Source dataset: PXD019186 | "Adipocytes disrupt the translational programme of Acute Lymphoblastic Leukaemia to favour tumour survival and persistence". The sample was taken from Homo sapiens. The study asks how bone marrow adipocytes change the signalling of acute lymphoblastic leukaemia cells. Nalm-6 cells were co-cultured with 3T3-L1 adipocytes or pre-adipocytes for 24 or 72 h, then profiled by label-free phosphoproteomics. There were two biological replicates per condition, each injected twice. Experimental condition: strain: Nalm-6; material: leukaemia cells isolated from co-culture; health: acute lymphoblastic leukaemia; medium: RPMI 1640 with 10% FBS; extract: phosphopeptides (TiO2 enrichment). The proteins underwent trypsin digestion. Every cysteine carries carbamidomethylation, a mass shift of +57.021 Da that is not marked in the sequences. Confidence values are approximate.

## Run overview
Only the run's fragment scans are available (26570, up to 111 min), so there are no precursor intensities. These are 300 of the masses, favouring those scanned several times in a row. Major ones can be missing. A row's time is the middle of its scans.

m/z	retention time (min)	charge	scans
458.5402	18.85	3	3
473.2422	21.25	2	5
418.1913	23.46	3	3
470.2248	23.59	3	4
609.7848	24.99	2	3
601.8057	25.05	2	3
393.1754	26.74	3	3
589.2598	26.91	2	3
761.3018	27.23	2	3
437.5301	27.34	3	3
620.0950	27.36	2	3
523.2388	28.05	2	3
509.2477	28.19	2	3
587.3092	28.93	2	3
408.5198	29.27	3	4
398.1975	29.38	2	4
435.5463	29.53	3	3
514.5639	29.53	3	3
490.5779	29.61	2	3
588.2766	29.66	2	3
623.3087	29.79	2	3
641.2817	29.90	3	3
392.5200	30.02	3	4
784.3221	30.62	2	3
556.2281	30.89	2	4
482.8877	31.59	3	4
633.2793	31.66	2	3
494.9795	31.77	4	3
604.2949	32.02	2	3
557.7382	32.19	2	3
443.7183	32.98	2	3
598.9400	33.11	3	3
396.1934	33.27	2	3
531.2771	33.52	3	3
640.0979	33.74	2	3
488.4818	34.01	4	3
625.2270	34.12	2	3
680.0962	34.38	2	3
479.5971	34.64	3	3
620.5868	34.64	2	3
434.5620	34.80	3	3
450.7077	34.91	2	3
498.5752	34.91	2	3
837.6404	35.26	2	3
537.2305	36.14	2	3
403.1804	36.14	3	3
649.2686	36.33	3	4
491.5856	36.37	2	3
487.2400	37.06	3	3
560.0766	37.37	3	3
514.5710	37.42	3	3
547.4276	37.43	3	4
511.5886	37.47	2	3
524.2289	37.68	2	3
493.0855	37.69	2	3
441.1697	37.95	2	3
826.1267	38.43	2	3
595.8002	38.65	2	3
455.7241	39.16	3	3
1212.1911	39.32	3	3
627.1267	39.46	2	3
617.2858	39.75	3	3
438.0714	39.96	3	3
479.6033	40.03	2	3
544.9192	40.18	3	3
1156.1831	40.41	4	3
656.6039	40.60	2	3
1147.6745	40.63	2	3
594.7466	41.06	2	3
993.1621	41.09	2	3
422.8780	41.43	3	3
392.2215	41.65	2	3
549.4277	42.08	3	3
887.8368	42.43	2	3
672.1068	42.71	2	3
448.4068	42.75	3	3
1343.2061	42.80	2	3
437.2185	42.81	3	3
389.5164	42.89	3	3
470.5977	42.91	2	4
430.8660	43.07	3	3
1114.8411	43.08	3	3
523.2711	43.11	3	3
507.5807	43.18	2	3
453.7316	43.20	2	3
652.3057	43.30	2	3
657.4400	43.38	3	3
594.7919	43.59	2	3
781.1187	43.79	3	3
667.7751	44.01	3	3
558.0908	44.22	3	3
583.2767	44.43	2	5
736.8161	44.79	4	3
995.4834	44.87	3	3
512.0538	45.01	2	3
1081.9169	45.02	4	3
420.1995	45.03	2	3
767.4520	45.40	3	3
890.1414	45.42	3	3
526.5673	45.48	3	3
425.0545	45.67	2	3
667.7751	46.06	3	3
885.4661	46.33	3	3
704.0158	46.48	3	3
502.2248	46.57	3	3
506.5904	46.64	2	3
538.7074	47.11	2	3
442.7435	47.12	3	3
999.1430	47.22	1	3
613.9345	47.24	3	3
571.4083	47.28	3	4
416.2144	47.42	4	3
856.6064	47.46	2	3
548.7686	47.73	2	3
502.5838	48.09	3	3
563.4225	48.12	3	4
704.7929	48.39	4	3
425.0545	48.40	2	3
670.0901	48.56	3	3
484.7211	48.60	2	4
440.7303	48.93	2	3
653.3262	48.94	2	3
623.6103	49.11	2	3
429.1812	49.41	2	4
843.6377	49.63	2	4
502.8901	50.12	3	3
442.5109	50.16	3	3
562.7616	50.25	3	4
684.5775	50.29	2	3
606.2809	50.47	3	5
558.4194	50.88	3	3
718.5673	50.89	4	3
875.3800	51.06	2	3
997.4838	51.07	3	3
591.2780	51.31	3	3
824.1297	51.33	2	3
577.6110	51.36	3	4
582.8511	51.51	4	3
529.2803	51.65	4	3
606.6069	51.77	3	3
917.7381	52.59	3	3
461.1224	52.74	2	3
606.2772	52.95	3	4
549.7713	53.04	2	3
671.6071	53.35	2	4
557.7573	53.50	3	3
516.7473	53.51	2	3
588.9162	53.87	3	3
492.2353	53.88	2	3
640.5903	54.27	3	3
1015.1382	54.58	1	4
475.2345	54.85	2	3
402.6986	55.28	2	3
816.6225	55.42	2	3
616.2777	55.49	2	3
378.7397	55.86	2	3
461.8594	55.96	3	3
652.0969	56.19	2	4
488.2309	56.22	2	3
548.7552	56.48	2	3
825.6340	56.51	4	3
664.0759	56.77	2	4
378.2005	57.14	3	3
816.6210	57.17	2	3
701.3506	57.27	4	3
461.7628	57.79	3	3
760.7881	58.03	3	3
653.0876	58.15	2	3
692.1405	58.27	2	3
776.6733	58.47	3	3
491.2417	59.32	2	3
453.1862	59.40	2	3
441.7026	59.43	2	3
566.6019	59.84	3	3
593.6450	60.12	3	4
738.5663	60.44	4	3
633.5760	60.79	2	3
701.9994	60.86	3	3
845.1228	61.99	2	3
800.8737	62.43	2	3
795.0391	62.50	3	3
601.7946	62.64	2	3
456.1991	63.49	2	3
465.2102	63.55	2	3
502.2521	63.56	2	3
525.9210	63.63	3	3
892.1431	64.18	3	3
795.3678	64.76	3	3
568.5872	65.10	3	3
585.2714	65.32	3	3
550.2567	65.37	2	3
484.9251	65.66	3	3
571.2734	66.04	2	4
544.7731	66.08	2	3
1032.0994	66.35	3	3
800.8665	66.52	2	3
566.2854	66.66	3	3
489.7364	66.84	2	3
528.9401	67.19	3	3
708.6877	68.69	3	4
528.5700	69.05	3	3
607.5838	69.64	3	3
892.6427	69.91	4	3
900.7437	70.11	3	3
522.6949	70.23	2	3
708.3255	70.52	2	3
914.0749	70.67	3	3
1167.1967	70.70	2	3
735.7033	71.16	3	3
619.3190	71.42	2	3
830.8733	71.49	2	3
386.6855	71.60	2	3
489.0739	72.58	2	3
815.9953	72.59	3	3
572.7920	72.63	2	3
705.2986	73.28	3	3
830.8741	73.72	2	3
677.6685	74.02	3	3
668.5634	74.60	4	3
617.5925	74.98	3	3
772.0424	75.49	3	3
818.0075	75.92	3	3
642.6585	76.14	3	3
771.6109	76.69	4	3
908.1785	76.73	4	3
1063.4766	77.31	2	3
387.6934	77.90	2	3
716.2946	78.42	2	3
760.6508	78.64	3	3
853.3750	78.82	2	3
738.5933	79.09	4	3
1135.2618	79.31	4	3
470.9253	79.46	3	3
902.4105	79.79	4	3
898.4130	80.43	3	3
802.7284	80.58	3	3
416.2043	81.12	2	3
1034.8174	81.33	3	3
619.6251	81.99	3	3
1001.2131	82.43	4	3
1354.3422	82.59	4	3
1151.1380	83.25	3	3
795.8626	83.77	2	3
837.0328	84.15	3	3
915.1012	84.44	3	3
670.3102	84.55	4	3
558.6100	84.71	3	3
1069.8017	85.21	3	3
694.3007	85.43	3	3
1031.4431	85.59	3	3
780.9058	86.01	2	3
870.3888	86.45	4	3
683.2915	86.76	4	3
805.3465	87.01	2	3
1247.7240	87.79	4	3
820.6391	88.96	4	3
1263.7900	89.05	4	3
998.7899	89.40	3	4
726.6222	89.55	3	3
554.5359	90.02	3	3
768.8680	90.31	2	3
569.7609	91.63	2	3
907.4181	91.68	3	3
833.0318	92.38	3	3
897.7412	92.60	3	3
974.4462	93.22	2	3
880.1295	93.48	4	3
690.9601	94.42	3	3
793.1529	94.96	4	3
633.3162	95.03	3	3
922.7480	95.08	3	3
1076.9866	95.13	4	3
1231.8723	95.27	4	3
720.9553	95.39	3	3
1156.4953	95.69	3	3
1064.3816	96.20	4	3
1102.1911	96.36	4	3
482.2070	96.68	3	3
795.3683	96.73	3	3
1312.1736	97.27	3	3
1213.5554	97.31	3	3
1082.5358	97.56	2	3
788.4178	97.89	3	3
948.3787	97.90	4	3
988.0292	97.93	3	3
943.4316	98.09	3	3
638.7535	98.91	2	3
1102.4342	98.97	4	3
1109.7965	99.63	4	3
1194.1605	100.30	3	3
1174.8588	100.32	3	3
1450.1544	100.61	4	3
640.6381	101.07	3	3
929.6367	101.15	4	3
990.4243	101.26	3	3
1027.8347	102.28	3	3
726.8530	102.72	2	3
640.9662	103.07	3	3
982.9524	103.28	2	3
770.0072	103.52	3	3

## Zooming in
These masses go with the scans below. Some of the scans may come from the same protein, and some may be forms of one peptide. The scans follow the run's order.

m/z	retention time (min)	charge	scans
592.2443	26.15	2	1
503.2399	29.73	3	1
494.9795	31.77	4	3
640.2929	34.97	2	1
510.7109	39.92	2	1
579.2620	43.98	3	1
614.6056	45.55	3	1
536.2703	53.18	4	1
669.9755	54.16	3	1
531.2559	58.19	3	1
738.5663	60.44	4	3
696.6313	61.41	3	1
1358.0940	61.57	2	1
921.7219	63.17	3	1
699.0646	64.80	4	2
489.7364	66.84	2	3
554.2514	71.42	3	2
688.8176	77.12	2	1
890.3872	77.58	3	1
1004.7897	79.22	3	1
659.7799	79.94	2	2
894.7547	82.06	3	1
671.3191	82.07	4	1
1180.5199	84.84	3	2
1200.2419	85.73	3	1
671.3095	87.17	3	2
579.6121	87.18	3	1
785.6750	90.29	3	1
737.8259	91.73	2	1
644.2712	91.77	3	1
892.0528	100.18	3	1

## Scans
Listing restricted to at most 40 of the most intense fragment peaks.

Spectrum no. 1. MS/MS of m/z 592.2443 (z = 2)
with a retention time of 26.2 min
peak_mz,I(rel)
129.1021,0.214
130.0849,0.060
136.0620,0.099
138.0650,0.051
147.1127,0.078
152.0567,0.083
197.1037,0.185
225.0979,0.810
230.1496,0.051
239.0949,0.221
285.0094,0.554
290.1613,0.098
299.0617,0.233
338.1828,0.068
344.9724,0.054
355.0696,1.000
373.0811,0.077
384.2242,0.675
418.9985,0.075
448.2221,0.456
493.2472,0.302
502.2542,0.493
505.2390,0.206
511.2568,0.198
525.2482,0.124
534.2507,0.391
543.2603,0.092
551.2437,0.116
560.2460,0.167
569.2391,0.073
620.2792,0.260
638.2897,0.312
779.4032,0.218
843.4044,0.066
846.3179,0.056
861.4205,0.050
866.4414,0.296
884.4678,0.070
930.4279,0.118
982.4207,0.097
Putative peptide: HSLSGSS(ph)PGM(ox)K (confidence 0.45) or HSLS(ph)GSSPGM(ox)K (confidence 0.30) or HSLSGS(ph)SPGM(ox)K (confidence 0.10)
The peaks do not settle the modification site.
What each peak is, assuming the first: y1-H2O (129.1021); y1-NH3 (130.0849); y1 (147.1127); a2 (197.1037); b2 (225.0979); y2-CH4SO (230.1496); b3 (338.1828); y4-CH4SO (384.2242); y4 (448.2221); precursor-H3PO4 2+ (543.2603); precursor-CH4SO 2+ (560.2460); b7-H3PO4 (638.2897); y9-H3PO4 (861.4205); y10-CH4SO (982.4207)

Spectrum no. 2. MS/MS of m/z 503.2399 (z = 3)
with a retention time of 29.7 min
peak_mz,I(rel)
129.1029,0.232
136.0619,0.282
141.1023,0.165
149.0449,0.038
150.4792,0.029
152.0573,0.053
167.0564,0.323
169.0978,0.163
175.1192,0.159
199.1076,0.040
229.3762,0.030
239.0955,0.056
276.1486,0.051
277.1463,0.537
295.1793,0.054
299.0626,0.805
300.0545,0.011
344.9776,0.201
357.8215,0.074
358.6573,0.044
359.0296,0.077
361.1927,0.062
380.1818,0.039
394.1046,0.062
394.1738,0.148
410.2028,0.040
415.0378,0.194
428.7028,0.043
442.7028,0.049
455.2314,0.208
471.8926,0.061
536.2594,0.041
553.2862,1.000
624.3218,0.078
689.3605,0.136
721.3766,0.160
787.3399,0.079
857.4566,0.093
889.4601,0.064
Putative peptide: PES(ph)PKPAPAPGSHR (confidence 0.99)
What each peak is: int(PA-CO) (141.1023); int(PA) (169.0978); y1 (175.1192); a2 (199.1076); y5 2+ (277.1463); b6 2+ (358.6573); y7 2+ (361.1927); b3 (394.1046); b7 2+ (394.1738); int(PAPGS) (410.2028); b8 2+ (442.7028); y5-NH3 (536.2594); y5 (553.2862); y6 (624.3218); b7-H3PO4 (689.3605); y7 (721.3766); b7 (787.3399); b9-H3PO4 (857.4566); y9 (889.4601)

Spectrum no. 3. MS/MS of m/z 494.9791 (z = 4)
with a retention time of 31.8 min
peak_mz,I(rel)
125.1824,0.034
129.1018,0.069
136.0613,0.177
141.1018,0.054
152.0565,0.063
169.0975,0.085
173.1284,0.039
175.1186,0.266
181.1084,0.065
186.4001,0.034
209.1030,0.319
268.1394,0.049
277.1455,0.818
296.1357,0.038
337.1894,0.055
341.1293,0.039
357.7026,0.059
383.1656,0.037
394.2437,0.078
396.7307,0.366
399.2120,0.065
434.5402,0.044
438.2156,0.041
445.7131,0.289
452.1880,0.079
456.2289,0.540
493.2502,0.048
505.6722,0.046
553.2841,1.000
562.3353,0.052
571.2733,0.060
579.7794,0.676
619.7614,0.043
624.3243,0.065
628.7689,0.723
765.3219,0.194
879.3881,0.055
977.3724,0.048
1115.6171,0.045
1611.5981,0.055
Against scan 2, this peptide measures about 469.19 Da heavier. Recurring here: that scan's y1, y5, y5 2+ and y6. Shifted by that mass, divided by the ion's charge: scan 2's b7 2+ to 628.7689 (b12 2+ here).
Putative peptide: HASSS(ph)PESPKPAPAPGSHR (confidence 0.70) or HASSSPES(ph)PKPAPAPGSHR (confidence 0.25)
The peaks do not settle the modification site.
What each peak is, assuming the first: int(PA-CO) (141.1018); int(PA) (169.0975); y1 (175.1186); a2 (181.1084); b2 (209.1030); a3 (268.1394); y5 2+ (277.1455); b3 (296.1357); int(PAPA) (337.1894); b4 (383.1656); int(PKPA) (394.2437); y3 (399.2120); y4-H2O (438.2156); b5-H3PO4 (452.1880); y4 (456.2289); y5 (553.2841); int(PKPAPA) (562.3353); b12-H3PO4 2+ (579.7794); b12-H2O 2+ (619.7614); y6 (624.3243); b12 2+ (628.7689); b8-H3PO4 (765.3219)

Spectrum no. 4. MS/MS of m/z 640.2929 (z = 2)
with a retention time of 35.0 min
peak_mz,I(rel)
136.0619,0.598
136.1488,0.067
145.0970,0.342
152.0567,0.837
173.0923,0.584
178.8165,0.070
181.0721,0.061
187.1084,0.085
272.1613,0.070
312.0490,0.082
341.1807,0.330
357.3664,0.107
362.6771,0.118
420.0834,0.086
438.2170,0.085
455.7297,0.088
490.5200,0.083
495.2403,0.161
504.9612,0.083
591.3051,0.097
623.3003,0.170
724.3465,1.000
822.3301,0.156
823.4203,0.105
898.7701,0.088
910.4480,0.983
Putative peptide: TAVSVTQGGHS(ph)R (confidence 0.99)
What each peak is: a2 (145.0970); b2 (173.0923); int(VS) (187.1084); b3 (272.1613); b4-H2O (341.1807); y7-H3PO4 2+ (362.6771); y4-H3PO4 (438.2170); y9-H3PO4 2+ (455.7297); y5-H3PO4 (495.2403); precursor-H3PO4 2+ (591.3051); y6-H3PO4 (623.3003); y7-H3PO4 (724.3465); y7 (822.3301); y8-H3PO4 (823.4203); y9-H3PO4 (910.4480)

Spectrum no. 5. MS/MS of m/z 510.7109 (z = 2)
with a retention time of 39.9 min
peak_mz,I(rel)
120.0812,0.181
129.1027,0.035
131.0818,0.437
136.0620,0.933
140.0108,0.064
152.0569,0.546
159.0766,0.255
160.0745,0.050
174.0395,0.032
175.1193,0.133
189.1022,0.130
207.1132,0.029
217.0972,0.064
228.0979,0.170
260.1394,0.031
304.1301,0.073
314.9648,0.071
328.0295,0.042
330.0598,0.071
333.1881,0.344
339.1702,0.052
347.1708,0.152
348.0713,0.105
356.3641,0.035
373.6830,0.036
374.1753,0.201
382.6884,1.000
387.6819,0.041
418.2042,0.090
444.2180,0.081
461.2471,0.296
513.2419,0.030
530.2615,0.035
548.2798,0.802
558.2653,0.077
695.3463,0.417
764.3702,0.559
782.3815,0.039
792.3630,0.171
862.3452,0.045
Putative peptide: SAS(ph)FSQGTR (confidence 0.99)
What each peak is: immonium F (120.0812); a2 (131.0818); b2 (159.0766); y1 (175.1193); b3-H3PO4 (228.0979); y3 (333.1881); y6-H2O 2+ (339.1702); y7-H3PO4 2+ (382.6884); y8-H3PO4 2+ (418.2042); y4-NH3 (444.2180); y4 (461.2471); y5 (548.2798); y6 (695.3463); y7-H3PO4 (764.3702); y7 (862.3452)

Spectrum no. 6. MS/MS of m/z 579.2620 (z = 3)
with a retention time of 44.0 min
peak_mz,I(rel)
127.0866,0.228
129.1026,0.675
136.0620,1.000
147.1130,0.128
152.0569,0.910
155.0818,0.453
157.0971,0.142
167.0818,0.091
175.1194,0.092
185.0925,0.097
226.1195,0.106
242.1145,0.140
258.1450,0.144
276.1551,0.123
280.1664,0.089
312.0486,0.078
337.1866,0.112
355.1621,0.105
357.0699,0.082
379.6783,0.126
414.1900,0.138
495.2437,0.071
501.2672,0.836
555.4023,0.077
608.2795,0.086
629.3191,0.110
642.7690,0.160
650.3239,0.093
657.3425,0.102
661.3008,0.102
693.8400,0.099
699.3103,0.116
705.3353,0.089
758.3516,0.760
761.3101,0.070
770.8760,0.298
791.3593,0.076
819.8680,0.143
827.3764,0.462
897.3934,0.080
Putative peptide: PGPSLSGSKS(ph)PCPQEK (confidence 0.95)
What each peak is: a2 (127.0866); y1-H2O (129.1026); y1 (147.1130); b2 (155.0818); int(PS-CO) (157.0971); int(PS-H2O) (167.0818); int(PS) (185.0925); int(PQ) (226.1195); int(GPS) (242.1145); y2-H2O (258.1450); y2 (276.1551); int(PQE) (355.1621); y6 2+ (379.6783); y7-H3PO4 2+ (414.1900); y4 (501.2672); y11 2+ (642.7690); y12-H3PO4 2+ (650.3239); y5 (661.3008); y13-H3PO4 2+ (693.8400); y12 2+ (699.3103); y6 (758.3516); y15-H3PO4 2+ (770.8760); y14 2+ (791.3593); y15 2+ (819.8680); y7-H3PO4 (827.3764)

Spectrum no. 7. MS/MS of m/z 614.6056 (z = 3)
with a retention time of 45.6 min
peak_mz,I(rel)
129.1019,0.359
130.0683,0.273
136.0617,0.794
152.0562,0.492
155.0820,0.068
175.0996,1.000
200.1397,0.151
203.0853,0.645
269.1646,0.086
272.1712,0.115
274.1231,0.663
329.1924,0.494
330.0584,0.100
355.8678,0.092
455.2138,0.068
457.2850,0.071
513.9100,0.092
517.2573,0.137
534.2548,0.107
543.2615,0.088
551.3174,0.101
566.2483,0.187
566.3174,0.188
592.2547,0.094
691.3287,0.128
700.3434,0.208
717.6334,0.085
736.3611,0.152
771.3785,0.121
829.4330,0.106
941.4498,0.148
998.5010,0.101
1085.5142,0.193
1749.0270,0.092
Putative peptide: MAAAGGTVSGPSS(ph)ACKPGR (confidence 0.45) or MAAAGGTVSGPS(ph)SACKPGR (confidence 0.35) or MAAAGGTVS(ph)GPSSACKPGR (confidence 0.10)
The peaks do not settle the modification site.
What each peak is, assuming the first: b2 (203.0853); b3 (274.1231); y3 (329.1924); y4 (457.2850); y11-H3PO4 2+ (543.2615); y11 2+ (592.2547); y15-H3PO4 2+ (700.3434); y17-H3PO4 2+ (771.3785); y9-H3PO4 (941.4498); y10-H3PO4 (998.5010); y11-H3PO4 (1085.5142)

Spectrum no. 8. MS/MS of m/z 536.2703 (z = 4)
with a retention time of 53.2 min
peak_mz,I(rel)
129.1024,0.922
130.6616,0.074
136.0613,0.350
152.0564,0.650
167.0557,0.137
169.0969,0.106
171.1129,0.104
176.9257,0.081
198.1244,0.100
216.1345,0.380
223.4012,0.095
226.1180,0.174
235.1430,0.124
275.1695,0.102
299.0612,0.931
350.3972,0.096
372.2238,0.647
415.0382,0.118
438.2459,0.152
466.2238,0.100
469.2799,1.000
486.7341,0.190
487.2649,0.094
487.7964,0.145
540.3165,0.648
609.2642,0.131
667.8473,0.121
Putative peptide: SKPS(ph)PQKDQALGDGIAPPQK (confidence 0.85)
What each peak is: y1-H2O (129.1024); int(AP) (169.0969); int(LG) (171.1129); b2-H2O (198.1244); b2 (216.1345); int(PQ) (226.1180); y4 2+ (235.1430); y2 (275.1695); y3 (372.2238); y4 (469.2799); y5 (540.3165); b13-H3PO4 2+ (667.8473)

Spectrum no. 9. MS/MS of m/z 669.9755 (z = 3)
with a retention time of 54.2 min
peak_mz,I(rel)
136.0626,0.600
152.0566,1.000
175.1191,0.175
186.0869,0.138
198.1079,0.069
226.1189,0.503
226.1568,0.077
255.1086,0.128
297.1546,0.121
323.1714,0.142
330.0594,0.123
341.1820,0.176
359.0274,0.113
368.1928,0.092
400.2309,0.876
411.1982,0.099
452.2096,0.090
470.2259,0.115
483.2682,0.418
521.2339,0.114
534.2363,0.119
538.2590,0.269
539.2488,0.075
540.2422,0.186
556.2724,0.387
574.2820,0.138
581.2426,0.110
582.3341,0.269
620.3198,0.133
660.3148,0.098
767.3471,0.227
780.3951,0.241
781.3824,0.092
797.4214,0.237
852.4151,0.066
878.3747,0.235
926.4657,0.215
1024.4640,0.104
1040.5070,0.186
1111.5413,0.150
Putative peptide: QGSITSPQANEQSVT(ph)PQR (confidence 0.99)
What each peak is: y1 (175.1191); b2 (186.0869); int(PQ) (226.1189); b3-H2O (255.1086); int(PQA) (297.1546); b4-H2O (368.1928); y3 (400.2309); int(PQAN) (411.1982); b5-NH3 (470.2259); y4-H3PO4 (483.2682); int(PQANE) (540.2422); b6-H2O (556.2724); b6 (574.2820); y4 (581.2426); y5-H3PO4 (582.3341); y6 (767.3471); b8-H2O (781.3824); y7-H3PO4 (797.4214); b9-H2O (852.4151); y7-NH3 (878.3747); y8-H3PO4 (926.4657); y8 (1024.4640); y9-H3PO4 (1040.5070); y10-H3PO4 (1111.5413)

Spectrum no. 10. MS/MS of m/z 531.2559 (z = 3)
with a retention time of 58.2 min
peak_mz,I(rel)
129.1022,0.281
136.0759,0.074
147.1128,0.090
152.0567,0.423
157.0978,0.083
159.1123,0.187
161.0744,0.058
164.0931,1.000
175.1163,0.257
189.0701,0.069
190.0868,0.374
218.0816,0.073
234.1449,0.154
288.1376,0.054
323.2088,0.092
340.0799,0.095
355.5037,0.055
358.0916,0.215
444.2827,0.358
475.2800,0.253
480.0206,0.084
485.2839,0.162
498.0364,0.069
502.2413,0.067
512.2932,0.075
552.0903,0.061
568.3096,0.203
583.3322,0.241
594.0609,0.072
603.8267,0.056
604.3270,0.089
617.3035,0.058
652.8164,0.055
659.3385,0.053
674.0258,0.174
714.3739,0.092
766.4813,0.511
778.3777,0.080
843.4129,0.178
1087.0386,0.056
Putative peptide: VGMADANS(ph)PPKPLSK (confidence 0.99)
What each peak is: a2 (129.1022); y1 (147.1128); b2 (157.0978); y2 (234.1449); b3 (288.1376); int(PPK) (323.2088); y4 (444.2827); y9-H3PO4 2+ (475.2800); y11-H3PO4 2+ (568.3096); y12-H3PO4 2+ (603.8267); y11 2+ (617.3035); y12 2+ (652.8164); y7 (766.4813)

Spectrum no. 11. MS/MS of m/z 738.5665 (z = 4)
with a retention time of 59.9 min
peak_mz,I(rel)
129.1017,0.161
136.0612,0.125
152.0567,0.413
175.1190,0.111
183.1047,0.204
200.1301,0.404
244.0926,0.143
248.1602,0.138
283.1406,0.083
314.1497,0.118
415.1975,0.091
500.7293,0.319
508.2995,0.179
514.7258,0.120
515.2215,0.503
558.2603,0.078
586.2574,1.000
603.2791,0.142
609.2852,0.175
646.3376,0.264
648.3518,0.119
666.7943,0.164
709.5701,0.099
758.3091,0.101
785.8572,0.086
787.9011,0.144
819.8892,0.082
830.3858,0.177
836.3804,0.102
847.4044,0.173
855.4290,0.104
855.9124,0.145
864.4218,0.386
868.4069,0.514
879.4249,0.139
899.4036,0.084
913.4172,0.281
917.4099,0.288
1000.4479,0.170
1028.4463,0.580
Putative peptide: RGEGDAPFS(ph)EPGTTSTQRPSS(ph)PETATK (confidence 0.50) or RGEGDAPFS(ph)EPGTTSTQRPS(ph)SPETATK (confidence 0.10) or RGEGDAPFS(ph)EPGTTS(ph)TQRPSSPETATK (confidence 0.10) or RGEGDAPFS(ph)EPGTT(ph)STQRPSSPETATK (confidence 0.05)
The peaks do not settle the modification site.
What each peak is, assuming the first: y1-H2O (129.1017); int(GEG) (244.0926); y2 (248.1602); b10-H3PO4 2+ (514.7258); b5 (515.2215); a6 (558.2603); b6 (586.2574); y17 3+ (609.2852); y6 (646.3376); y14 2+ (785.8572); b8 (830.3858); y15 2+ (836.3804); y17-H3PO4 2+ (864.4218); b9-H3PO4 (899.4036); y17 2+ (913.4172); b10-H3PO4 (1028.4463)

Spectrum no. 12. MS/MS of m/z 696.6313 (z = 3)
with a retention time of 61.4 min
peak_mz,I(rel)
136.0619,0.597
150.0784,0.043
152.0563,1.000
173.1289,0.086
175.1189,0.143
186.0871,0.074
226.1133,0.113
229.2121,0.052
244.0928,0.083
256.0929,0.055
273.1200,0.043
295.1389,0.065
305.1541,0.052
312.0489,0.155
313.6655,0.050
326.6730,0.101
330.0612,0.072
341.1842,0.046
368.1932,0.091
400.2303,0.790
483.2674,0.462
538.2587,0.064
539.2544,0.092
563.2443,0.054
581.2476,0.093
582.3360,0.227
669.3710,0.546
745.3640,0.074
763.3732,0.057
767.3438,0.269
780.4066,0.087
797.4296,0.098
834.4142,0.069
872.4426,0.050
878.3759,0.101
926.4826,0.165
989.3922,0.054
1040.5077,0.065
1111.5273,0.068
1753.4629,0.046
Relative to scan 9, the neutral mass is about 79.97 Da heavier. Recurring here: that scan's b2, y1, y3, y4 and y6.
Putative peptide: QGSITS(ph)PQANEQSVT(ph)PQR (confidence 0.85) or QGSIT(ph)SPQANEQSVT(ph)PQR (confidence 0.10)
The peaks do not settle the modification site.
What each peak is, assuming the first: y1 (175.1189); b2 (186.0871); int(NE) (244.0928); b3-NH3 (256.0929); b3 (273.1200); b4-H2O (368.1932); y3 (400.2303); y4-H3PO4 (483.2674); y4 (581.2476); y5-H3PO4 (582.3360); y6-H3PO4 (669.3710); y6 (767.3438); y7-H3PO4 (797.4296); y7-NH3 (878.3759); y9-H3PO4 (1040.5077)

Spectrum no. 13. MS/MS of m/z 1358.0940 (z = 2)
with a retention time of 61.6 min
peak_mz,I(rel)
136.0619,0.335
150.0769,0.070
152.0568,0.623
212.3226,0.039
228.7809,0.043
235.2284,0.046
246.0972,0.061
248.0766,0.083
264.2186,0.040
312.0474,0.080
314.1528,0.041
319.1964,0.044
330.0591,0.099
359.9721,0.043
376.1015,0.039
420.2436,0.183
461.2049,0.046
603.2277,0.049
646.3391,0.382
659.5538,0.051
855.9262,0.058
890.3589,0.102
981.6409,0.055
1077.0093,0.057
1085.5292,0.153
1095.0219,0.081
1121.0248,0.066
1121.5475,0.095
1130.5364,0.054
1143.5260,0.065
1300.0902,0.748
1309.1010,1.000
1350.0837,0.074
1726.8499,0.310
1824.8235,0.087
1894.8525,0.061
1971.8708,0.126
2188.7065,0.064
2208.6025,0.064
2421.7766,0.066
Putative peptide: GEGDAPFSEPGTTSTQRPSS(ph)PETATK (confidence 0.50)
What each peak is: y3 (319.1964); y4 (420.2436); int(PFSE) (461.2049); y6 (646.3391); b9 (890.3589); y21 2+ (1143.5260); precursor-H3PO4 2+ (1309.1010); b20-H3PO4 (1971.8708)

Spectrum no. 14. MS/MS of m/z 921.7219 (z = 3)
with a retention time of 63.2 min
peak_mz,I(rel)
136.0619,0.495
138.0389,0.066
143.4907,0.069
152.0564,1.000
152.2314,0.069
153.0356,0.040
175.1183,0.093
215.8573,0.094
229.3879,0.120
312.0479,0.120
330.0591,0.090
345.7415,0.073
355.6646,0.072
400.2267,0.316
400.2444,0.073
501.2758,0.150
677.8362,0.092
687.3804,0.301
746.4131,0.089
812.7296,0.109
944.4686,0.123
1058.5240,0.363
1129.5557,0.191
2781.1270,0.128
Putative peptide: SGT(ph)PPRQGS(ph)ITS(ph)PQANEQSVTPQR (confidence 0.25) or S(ph)GT(ph)PPRQGSITS(ph)PQANEQSVTPQR (confidence 0.20) or SGT(ph)PPRQGSIT(ph)S(ph)PQANEQSVTPQR (confidence 0.15) or S(ph)GTPPRQGS(ph)ITS(ph)PQANEQSVTPQR (confidence 0.05)
The peaks do not settle the modification site.
What each peak is, assuming the first: y1 (175.1183); y3 (400.2267); y4 (501.2758); y12 2+ (677.8362); y6 (687.3804); y8 (944.4686); y9 (1058.5240); y10 (1129.5557)

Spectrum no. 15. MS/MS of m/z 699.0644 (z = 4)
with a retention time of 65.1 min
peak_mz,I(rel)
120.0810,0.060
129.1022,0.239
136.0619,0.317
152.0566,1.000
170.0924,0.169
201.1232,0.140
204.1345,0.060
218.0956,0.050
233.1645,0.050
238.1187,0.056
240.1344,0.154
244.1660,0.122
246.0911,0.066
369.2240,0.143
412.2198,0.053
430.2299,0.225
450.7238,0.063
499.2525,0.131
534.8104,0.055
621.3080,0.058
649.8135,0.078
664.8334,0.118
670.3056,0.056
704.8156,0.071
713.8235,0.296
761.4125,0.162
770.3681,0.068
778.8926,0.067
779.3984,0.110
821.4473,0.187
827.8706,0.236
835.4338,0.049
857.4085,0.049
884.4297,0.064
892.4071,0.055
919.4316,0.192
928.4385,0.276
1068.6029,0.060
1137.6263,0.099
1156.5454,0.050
Putative peptide: EKGPTTGEGALDLSDVHS(ph)PPKS(ph)PEGK (confidence 0.80) or EKGPTTGEGALDLS(ph)DVHSPPKS(ph)PEGK (confidence 0.10)
The peaks do not settle the modification site.
What each peak is, assuming the first: y1-H2O (129.1022); y2 (204.1345); b2-H2O (240.1344); b4 (412.2198); y4 (430.2299); y5-H3PO4 (499.2525); y12-H3PO4 2+ (670.3056); y13-H3PO4 2+ (713.8235); y14-H3PO4 2+ (770.3681); y8-H3PO4 (821.4473); y15-H3PO4 2+ (827.8706); b9 (857.4085); y8 (919.4316); b10 (928.4385); b12 (1156.5454)

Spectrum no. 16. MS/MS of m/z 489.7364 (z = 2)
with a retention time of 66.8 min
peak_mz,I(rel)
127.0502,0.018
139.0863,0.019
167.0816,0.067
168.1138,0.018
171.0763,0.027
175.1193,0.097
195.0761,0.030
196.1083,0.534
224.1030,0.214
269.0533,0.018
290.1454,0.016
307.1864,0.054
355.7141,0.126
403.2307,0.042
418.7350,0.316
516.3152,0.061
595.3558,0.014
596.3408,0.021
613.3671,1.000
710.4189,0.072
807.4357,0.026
Putative peptide: TS(ph)PPLLDR (confidence 0.75) or T(ph)SPPLLDR (confidence 0.25)
The peaks do not settle the modification site.
What each peak is, assuming the first: b2-H3PO4 (171.0763); y1 (175.1193); b2 (269.0533); y2 (290.1454); y5 2+ (307.1864); y6 2+ (355.7141); y3 (403.2307); y4 (516.3152); y5-H2O (595.3558); y5-NH3 (596.3408); y5 (613.3671); y6 (710.4189)

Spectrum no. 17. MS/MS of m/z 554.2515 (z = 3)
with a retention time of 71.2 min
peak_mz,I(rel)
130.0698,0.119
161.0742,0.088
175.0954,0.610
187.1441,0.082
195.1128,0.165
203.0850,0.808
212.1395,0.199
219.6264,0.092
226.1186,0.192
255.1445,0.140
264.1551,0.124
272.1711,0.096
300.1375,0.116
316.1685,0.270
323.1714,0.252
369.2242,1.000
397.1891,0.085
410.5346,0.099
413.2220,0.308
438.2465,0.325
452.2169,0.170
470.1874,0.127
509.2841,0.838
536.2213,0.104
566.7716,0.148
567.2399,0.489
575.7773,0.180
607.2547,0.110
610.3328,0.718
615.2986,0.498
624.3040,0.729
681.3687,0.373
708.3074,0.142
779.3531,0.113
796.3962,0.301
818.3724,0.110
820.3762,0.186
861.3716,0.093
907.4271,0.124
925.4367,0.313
Putative peptide: MALPPQEDATAS(ph)PPR (confidence 0.99)
What each peak is: int(PP) (195.1128); b2 (203.0850); y4-H3PO4 2+ (219.6264); int(PQ) (226.1186); y2-NH3 (255.1445); y2 (272.1711); b3 (316.1685); int(PPQ) (323.1714); y3 (369.2242); b4 (413.2220); y4-H3PO4 (438.2465); int(PPQE) (452.2169); int(PQED) (470.1874); y5-H3PO4 (509.2841); y4 (536.2213); y10-H2O 2+ (567.2399); y11-H3PO4 2+ (575.7773); y5 (607.2547); y6-H3PO4 (610.3328); y12-H3PO4 2+ (624.3040); y7-H3PO4 (681.3687); y6 (708.3074); y8-H3PO4 (796.3962); y9-H3PO4 (925.4367)

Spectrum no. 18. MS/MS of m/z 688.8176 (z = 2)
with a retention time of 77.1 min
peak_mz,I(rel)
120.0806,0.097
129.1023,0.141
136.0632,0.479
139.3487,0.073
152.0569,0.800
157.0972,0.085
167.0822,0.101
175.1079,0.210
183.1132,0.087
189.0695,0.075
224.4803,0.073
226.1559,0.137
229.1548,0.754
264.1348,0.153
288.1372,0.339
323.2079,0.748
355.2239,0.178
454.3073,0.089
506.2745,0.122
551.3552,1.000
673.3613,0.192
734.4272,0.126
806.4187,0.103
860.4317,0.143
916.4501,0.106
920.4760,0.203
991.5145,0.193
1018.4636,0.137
Relative to scan 10, the neutral mass is about 215.13 Da lighter. Recurring here: that scan's b2 and b3. Shifted by that mass: that scan's y4 to 229.1548 (y2 here), y7 to 551.3552 (y5 here).
Putative peptide: VGMADANS(ph)PPKPL (confidence 0.99)
What each peak is: a2 (129.1023); b2 (157.0972); int(GM) (189.0695); int(PK) (226.1559); y2 (229.1548); b3 (288.1372); int(PPK) (323.2079); y4 (454.3073); y5 (551.3552); y7-H3PO4 (734.4272); y9-H3PO4 (920.4760); y10-H3PO4 (991.5145); y9 (1018.4636)

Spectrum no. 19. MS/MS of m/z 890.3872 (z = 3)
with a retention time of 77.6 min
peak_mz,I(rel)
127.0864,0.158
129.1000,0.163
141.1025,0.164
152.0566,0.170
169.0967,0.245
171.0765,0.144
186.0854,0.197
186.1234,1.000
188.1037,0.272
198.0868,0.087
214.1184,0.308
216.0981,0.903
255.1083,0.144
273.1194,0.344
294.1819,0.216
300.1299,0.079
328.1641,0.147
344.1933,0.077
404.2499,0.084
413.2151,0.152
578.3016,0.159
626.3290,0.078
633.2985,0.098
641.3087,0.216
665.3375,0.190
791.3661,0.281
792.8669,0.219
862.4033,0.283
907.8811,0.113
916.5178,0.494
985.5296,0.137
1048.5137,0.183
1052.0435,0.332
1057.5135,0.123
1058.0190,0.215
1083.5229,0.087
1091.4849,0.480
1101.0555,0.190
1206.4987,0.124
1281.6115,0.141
Putative peptide: NVNANLLAEAGTS(ph)QDGGDAGTSHDFK (confidence 0.55) or NVNANLLAEAGT(ph)SQDGGDAGTSHDFK (confidence 0.35)
The peaks do not settle the modification site.
What each peak is, assuming the first: a2 (186.1234); b2 (214.1184); y2 (294.1819); int(NAN) (300.1299); b3 (328.1641); int(NANL) (413.2151); b6 (626.3290); y5 (633.2985); y7 (791.3661); y8 (862.4033); y11 (1091.4849); y12 (1206.4987)

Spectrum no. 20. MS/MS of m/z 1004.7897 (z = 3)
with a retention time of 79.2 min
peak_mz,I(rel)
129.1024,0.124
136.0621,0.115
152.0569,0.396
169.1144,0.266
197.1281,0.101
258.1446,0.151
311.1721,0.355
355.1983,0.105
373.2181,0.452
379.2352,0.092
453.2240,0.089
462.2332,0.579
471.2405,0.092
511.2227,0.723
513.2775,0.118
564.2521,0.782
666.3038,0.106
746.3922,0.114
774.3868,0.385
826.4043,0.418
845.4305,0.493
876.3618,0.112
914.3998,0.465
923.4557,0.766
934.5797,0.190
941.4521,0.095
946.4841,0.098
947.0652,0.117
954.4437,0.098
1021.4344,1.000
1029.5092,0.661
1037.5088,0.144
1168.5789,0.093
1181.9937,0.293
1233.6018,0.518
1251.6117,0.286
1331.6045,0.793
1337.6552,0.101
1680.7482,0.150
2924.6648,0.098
Putative peptide: HGGSPQPLATT(ph)PLSQEPVNPPSEAS(ph)PTR (confidence 0.65) or HGGSPQPLATTPLS(ph)QEPVNPPSEAS(ph)PTR (confidence 0.10) or HGGSPQPLAT(ph)TPLSQEPVNPPSEAS(ph)PTR (confidence 0.05)
The peaks do not settle the modification site.
What each peak is, assuming the first: int(PV) (197.1281); int(PVN) (311.1721); y3 (373.2181); y9-H3PO4 2+ (462.2332); y9 2+ (511.2227); y5-H3PO4 (513.2775); b6 (564.2521); y12 2+ (666.3038); a8 (746.3922); b8 (774.3868); y8-H3PO4 (826.4043); b9 (845.4305); y9-H3PO4 (923.4557); b10 (946.4841); y9 (1021.4344); b11-H3PO4 (1029.5092); y10-H3PO4 (1037.5088); y12-H3PO4 (1233.6018); y12 (1331.6045)

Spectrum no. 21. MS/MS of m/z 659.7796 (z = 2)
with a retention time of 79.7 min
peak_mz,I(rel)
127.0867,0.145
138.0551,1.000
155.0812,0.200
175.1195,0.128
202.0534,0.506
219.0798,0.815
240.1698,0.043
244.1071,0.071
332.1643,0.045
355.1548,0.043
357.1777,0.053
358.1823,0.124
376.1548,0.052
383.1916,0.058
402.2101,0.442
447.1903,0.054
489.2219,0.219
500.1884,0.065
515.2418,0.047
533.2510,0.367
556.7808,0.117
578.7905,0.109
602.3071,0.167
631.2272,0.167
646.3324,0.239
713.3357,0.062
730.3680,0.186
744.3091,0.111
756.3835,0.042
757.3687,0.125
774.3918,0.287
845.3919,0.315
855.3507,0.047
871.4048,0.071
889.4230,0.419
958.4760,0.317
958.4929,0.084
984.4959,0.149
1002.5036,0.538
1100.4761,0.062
Putative peptide: AM(ox)LDQLMGTS(ph)R (confidence 0.70) or AM(ox)LDQLMGT(ph)SR (confidence 0.25)
The peaks do not settle the modification site.
What each peak is, assuming the first: b2-CH4SO (155.0812); y1 (175.1195); b2 (219.0798); b3 (332.1643); int(LDQ) (357.1777); int(M(ox)LD) (376.1548); b4-CH4SO (383.1916); y4-H3PO4 (402.2101); b4 (447.1903); y4 (500.1884); y5-H3PO4 (533.2510); y5 (631.2272); y6-H3PO4 (646.3324); y6 (744.3091); y7-H3PO4 (774.3918); y7-NH3 (855.3507); y8-H3PO4 (889.4230); y9-H3PO4 (1002.5036); y9 (1100.4761)

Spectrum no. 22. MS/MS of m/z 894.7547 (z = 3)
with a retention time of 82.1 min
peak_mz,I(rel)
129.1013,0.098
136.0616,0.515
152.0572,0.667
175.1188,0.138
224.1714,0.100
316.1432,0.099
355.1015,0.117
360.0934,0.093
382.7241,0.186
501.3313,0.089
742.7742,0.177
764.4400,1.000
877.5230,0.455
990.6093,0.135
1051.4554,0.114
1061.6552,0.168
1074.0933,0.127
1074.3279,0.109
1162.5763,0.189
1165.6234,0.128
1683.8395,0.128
Putative peptide: APS(ph)RKDSLES(ph)DSSTAIIPHELIR (confidence 0.05) or APS(ph)RKDSLESDS(ph)STAIIPHELIR (confidence 0.05) or APSRKDS(ph)LES(ph)DSSTAIIPHELIR (confidence 0.05) or APSRKDS(ph)LESDS(ph)STAIIPHELIR (confidence 0.05)
The peaks do not settle the modification site.
What each peak is, assuming the first: y1 (175.1188); y6 2+ (382.7241); y6 (764.4400); y7 (877.5230); y8 (990.6093); y9 (1061.6552)

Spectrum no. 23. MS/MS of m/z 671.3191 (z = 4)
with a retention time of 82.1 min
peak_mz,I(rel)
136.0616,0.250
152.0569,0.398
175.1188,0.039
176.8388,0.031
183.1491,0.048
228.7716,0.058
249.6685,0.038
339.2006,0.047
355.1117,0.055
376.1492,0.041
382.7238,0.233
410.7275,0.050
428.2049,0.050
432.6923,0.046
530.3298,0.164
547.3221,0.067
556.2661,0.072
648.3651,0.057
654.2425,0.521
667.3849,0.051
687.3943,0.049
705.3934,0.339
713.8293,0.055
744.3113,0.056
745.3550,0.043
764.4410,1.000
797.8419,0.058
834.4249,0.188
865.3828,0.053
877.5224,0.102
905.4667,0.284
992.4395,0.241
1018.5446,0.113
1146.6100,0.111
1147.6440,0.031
Putative peptide: APS(ph)RKDS(ph)LESDSSTAIIPHELIR (confidence 0.15) or APS(ph)RKDSLES(ph)DSSTAIIPHELIR (confidence 0.05) or APSRKDSLES(ph)DSS(ph)TAIIPHELIR (confidence 0.05) or APSRKDSLES(ph)DS(ph)STAIIPHELIR (confidence 0.05)
The peaks do not settle the modification site.
What each peak is, assuming the first: y1 (175.1188); y6 2+ (382.7238); y4 (530.3298); y5 (667.3849); y6 (764.4410); b15-H3PO4 2+ (797.8419); y15 2+ (834.4249); y7 (877.5224)

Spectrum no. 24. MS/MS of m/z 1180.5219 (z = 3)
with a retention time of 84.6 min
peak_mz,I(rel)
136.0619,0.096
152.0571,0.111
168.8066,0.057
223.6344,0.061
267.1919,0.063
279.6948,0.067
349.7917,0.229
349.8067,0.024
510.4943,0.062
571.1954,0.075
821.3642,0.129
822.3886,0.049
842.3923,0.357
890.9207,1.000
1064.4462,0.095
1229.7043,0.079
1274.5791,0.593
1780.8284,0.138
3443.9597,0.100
Putative peptide: unknown

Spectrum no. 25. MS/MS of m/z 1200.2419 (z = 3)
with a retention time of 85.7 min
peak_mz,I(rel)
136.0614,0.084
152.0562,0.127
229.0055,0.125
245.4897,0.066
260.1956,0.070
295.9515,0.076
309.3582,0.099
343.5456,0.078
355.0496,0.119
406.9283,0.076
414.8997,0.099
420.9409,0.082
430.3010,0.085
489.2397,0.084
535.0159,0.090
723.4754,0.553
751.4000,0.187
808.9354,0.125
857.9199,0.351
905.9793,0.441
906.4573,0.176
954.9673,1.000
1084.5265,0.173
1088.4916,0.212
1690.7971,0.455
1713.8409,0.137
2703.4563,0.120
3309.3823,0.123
Putative peptide: EDKPPLAPSGGTEGPEQPPPPCPSQTGS(ph)PPVGLIK (confidence 0.50) or EDKPPLAPSGGTEGPEQPPPPCPSQT(ph)GSPPVGLIK (confidence 0.10)
The peaks do not settle the modification site.
What each peak is, assuming the first: y2 (260.1956); y4 (430.3010); y7 (723.4754); b7 (751.4000); y16-H3PO4 2+ (808.9354); y16 2+ (857.9199); y18-H3PO4 2+ (905.9793); y17 2+ (906.4573); y18 2+ (954.9673); b17 (1690.7971)

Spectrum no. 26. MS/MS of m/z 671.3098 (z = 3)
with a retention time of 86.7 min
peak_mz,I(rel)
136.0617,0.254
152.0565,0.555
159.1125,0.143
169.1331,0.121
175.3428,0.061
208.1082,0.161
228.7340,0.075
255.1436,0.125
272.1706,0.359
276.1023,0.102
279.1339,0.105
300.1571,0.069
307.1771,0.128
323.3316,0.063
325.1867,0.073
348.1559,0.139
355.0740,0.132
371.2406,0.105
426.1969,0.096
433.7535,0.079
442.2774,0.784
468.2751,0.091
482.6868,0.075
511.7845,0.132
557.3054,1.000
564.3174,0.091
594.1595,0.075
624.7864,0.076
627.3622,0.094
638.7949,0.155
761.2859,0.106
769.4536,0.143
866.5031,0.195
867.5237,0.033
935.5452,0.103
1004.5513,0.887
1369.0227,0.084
Putative peptide: AGM(ox)SSNQSISS(ph)PVLDAVPR (confidence 0.90) or AGM(ox)SSNQSIS(ph)SPVLDAVPR (confidence 0.05)
The peaks do not settle the modification site.
What each peak is, assuming the first: y2-NH3 (255.1436); y2 (272.1706); b3 (276.1023); int(LDA) (300.1571); y3 (371.2406); y8 2+ (433.7535); y4 (442.2774); y9-H3PO4 2+ (468.2751); y10-H3PO4 2+ (511.7845); y5 (557.3054); b8-H2O (761.2859); y7 (769.4536); y8 (866.5031); y9-H3PO4 (935.5452)

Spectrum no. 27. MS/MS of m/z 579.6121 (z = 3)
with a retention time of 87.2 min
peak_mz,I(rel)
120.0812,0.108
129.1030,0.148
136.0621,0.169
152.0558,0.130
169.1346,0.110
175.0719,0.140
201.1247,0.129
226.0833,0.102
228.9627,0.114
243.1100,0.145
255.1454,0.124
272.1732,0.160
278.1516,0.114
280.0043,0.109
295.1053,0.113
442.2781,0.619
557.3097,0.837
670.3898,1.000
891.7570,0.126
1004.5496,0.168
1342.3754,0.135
Relative to scan 26, the neutral mass is about 275.09 Da lighter. Shared peaks include scan 26's y2, y4 and y5.
Putative peptide: SSNQSISS(ph)PVLDAVPR (confidence 0.50) or SSNQSIS(ph)SPVLDAVPR (confidence 0.20) or SSNQS(ph)ISSPVLDAVPR (confidence 0.15)
The peaks do not settle the modification site.
What each peak is, assuming the first: b2 (175.0719); int(SI) (201.1247); int(NQ) (243.1100); y2-NH3 (255.1454); y2 (272.1732); y4 (442.2781); y5 (557.3097); y6 (670.3898)

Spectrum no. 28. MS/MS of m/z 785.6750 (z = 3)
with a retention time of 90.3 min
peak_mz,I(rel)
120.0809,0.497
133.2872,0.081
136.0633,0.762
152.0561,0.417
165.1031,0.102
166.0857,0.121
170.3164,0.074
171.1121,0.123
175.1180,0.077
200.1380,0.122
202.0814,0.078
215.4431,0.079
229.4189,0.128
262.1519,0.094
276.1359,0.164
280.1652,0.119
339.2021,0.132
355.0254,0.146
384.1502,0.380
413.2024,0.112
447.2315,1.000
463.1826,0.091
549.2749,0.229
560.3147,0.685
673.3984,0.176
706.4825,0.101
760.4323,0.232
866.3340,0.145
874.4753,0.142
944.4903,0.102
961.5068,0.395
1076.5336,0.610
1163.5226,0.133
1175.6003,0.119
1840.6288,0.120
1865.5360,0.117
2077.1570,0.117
Putative peptide: FQSDSSS(ph)YPTVDSNSLLGQSR (confidence 0.25) or FQS(ph)DSSSYPTVDSNSLLGQSR (confidence 0.20) or FQSDSSSY(ph)PTVDSNSLLGQSR (confidence 0.15) or FQSDSS(ph)SYPTVDSNSLLGQSR (confidence 0.15)
The peaks do not settle the modification site.
What each peak is, assuming the first: immonium F (120.0809); int(LG) (171.1121); y1 (175.1180); int(SN) (202.0814); y2 (262.1519); b2 (276.1359); int(PTVD) (413.2024); y4 (447.2315); y5 (560.3147); y6 (673.3984); y7 (760.4323); y8 (874.4753); y9 (961.5068); y10 (1076.5336); y11 (1175.6003)

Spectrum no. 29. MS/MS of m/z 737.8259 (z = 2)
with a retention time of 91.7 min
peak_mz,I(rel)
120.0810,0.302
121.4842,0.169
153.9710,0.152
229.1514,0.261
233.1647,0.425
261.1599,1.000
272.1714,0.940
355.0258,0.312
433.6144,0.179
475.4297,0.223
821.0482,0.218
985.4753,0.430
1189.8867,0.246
Putative peptide: FLMPEAYPSS(ph)PR (confidence 0.80) or FLMPEAYPS(ph)SPR (confidence 0.05)
The peaks do not settle the modification site.
What each peak is, assuming the first: immonium F (120.0810); a2 (233.1647); b2 (261.1599); y2 (272.1714); y9-H3PO4 (985.4753)

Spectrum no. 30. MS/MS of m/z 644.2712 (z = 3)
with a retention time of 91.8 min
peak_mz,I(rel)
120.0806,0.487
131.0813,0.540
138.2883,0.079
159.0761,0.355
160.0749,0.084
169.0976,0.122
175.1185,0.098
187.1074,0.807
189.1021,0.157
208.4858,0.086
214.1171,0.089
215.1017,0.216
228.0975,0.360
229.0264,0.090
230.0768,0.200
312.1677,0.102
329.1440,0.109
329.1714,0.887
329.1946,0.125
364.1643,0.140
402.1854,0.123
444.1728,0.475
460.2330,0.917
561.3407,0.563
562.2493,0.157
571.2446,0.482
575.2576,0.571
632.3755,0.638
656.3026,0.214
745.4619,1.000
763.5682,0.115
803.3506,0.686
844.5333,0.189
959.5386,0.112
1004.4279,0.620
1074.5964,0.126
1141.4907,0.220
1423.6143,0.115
Putative peptide: SAS(ph)FFAVHSNPMDMPGR (confidence 0.95)
What each peak is: immonium F (120.0806); a2 (131.0813); b2 (159.0761); y1 (175.1185); b3-H3PO4 (228.0975); y3-NH3 (312.1677); y3 (329.1946); y7 2+ (402.1854); y4 (460.2330); y10-H2O 2+ (562.2493); y10 2+ (571.2446); y5 (575.2576); y12 2+ (656.3026); y7 (803.3506); y9 (1004.4279); y10 (1141.4907)

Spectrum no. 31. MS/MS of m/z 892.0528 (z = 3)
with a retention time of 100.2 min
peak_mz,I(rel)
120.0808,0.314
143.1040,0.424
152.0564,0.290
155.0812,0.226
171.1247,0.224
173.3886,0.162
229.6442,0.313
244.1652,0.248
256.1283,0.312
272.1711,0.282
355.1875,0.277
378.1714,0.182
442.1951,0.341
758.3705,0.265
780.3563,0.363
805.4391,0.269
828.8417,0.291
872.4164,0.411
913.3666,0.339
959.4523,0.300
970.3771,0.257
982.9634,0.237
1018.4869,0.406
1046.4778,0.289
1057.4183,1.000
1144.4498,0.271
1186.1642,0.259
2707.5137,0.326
Putative peptide: MGPICQLAFPGTGEASSGSTDAQS(ph)PK (confidence 0.55)
What each peak is: immonium F (120.0808); int(GP) (155.0812); y2 (244.1652); int(PGT) (256.1283); int(PGTGE) (442.1951); y17 2+ (828.8417); y9-H3PO4 (872.4164); y8 (913.3666); y10-H3PO4 (959.4523); y9 (970.3771); b9 (1018.4869); y11-H3PO4 (1046.4778); y10 (1057.4183); y11 (1144.4498)

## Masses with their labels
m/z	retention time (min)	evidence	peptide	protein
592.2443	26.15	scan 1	HSLSGSS(ph)PGM(ox)K (site uncertain)	SRRM2
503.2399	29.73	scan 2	PES(ph)PKPAPAPGSHR	SRRM2
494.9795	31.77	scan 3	HASSS(ph)PESPKPAPAPGSHR (site uncertain)	SRRM2
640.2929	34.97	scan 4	TAVSVTQGGHS(ph)R	PBX2
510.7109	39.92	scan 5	SAS(ph)FSQGTR	GAB2
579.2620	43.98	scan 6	PGPSLSGSKS(ph)PCPQEK	SRRM2
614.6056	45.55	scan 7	MAAAGGTVSGPSS(ph)ACKPGR (site uncertain)	HECTD1
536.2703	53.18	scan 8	SKPS(ph)PQKDQALGDGIAPPQK	USP42
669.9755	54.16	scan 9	QGSITSPQANEQSVT(ph)PQR	SRRM2
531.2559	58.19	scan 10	VGMADANS(ph)PPKPLSK	DNMT1
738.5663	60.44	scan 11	RGEGDAPFS(ph)EPGTTSTQRPSS(ph)PETATK (uncertain)	SRRM2, if the peptide is right
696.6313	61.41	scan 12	QGSITS(ph)PQANEQSVT(ph)PQR (site uncertain)	SRRM2
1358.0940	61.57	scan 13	GEGDAPFSEPGTTSTQRPSS(ph)PETATK (uncertain)	SRRM2, if the peptide is right
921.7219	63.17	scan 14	SGT(ph)PPRQGS(ph)ITS(ph)PQANEQSVTPQR (only a guess)	SRRM2, if the peptide is right
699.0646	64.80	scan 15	EKGPTTGEGALDLSDVHS(ph)PPKS(ph)PEGK (site uncertain)	CEP43
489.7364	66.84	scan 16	TS(ph)PPLLDR (site uncertain)	SRRM2
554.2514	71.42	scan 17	MALPPQEDATAS(ph)PPR	SRRM2
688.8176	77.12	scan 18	VGMADANS(ph)PPKPL	DNMT1
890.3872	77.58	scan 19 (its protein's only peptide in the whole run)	NVNANLLAEAGTS(ph)QDGGDAGTSHDFK (site uncertain)	ZBTB10 (rests on one peptide)
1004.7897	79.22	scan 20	HGGSPQPLATT(ph)PLSQEPVNPPSEAS(ph)PTR (site uncertain)	SRRM2
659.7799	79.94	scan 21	AM(ox)LDQLMGTS(ph)R (site uncertain)	LUC7L2
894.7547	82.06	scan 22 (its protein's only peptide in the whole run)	APS(ph)RKDSLES(ph)DSSTAIIPHELIR (only a guess)	SUFU, if the peptide is right (rests on one peptide)
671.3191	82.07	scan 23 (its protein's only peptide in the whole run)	APS(ph)RKDS(ph)LESDSSTAIIPHELIR (only a guess)	SUFU, if the peptide is right (rests on one peptide)
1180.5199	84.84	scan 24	not assigned	-
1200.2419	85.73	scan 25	EDKPPLAPSGGTEGPEQPPPPCPSQTGS(ph)PPVGLIK (only a guess)	ATXN2L, if the peptide is right
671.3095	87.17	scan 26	AGM(ox)SSNQSISS(ph)PVLDAVPR (site uncertain)	SRRM2
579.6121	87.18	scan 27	SSNQSISS(ph)PVLDAVPR (site uncertain)	SRRM2
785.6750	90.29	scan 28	FQSDSSS(ph)YPTVDSNSLLGQSR (only a guess)	SRRM2, if the peptide is right
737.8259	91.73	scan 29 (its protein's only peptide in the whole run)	FLMPEAYPSS(ph)PR (site uncertain)	SIPA1L1 (rests on one peptide)
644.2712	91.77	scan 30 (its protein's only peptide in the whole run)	SAS(ph)FFAVHSNPMDMPGR	FNIP1 (rests on one peptide)
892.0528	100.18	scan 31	MGPICQLAFPGTGEASSGSTDAQS(ph)PK (uncertain)	DOK3, if the peptide is right

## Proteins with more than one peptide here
- Scans 1, 2, 3, 6, 9, 12, 16, 17, 20, 26 and 27: 10 peptides of Serine/arginine repetitive matrix protein 2 (SRRM2, Q9UQ35). These scans cover residues 374-401, 433-451, 852-869, 1005-1020, 1168-1182, 1394-1412, 1457-1467 and 2397-2404 of its 2752 residues. Scans 11, 13, 14 and 28 may belong here too.
- Scans 10 and 18: 2 peptides of DNA (cytosine-5)-methyltransferase 1 (DNMT1, P26358). These scans cover residues 120-134 of its 1616 residues.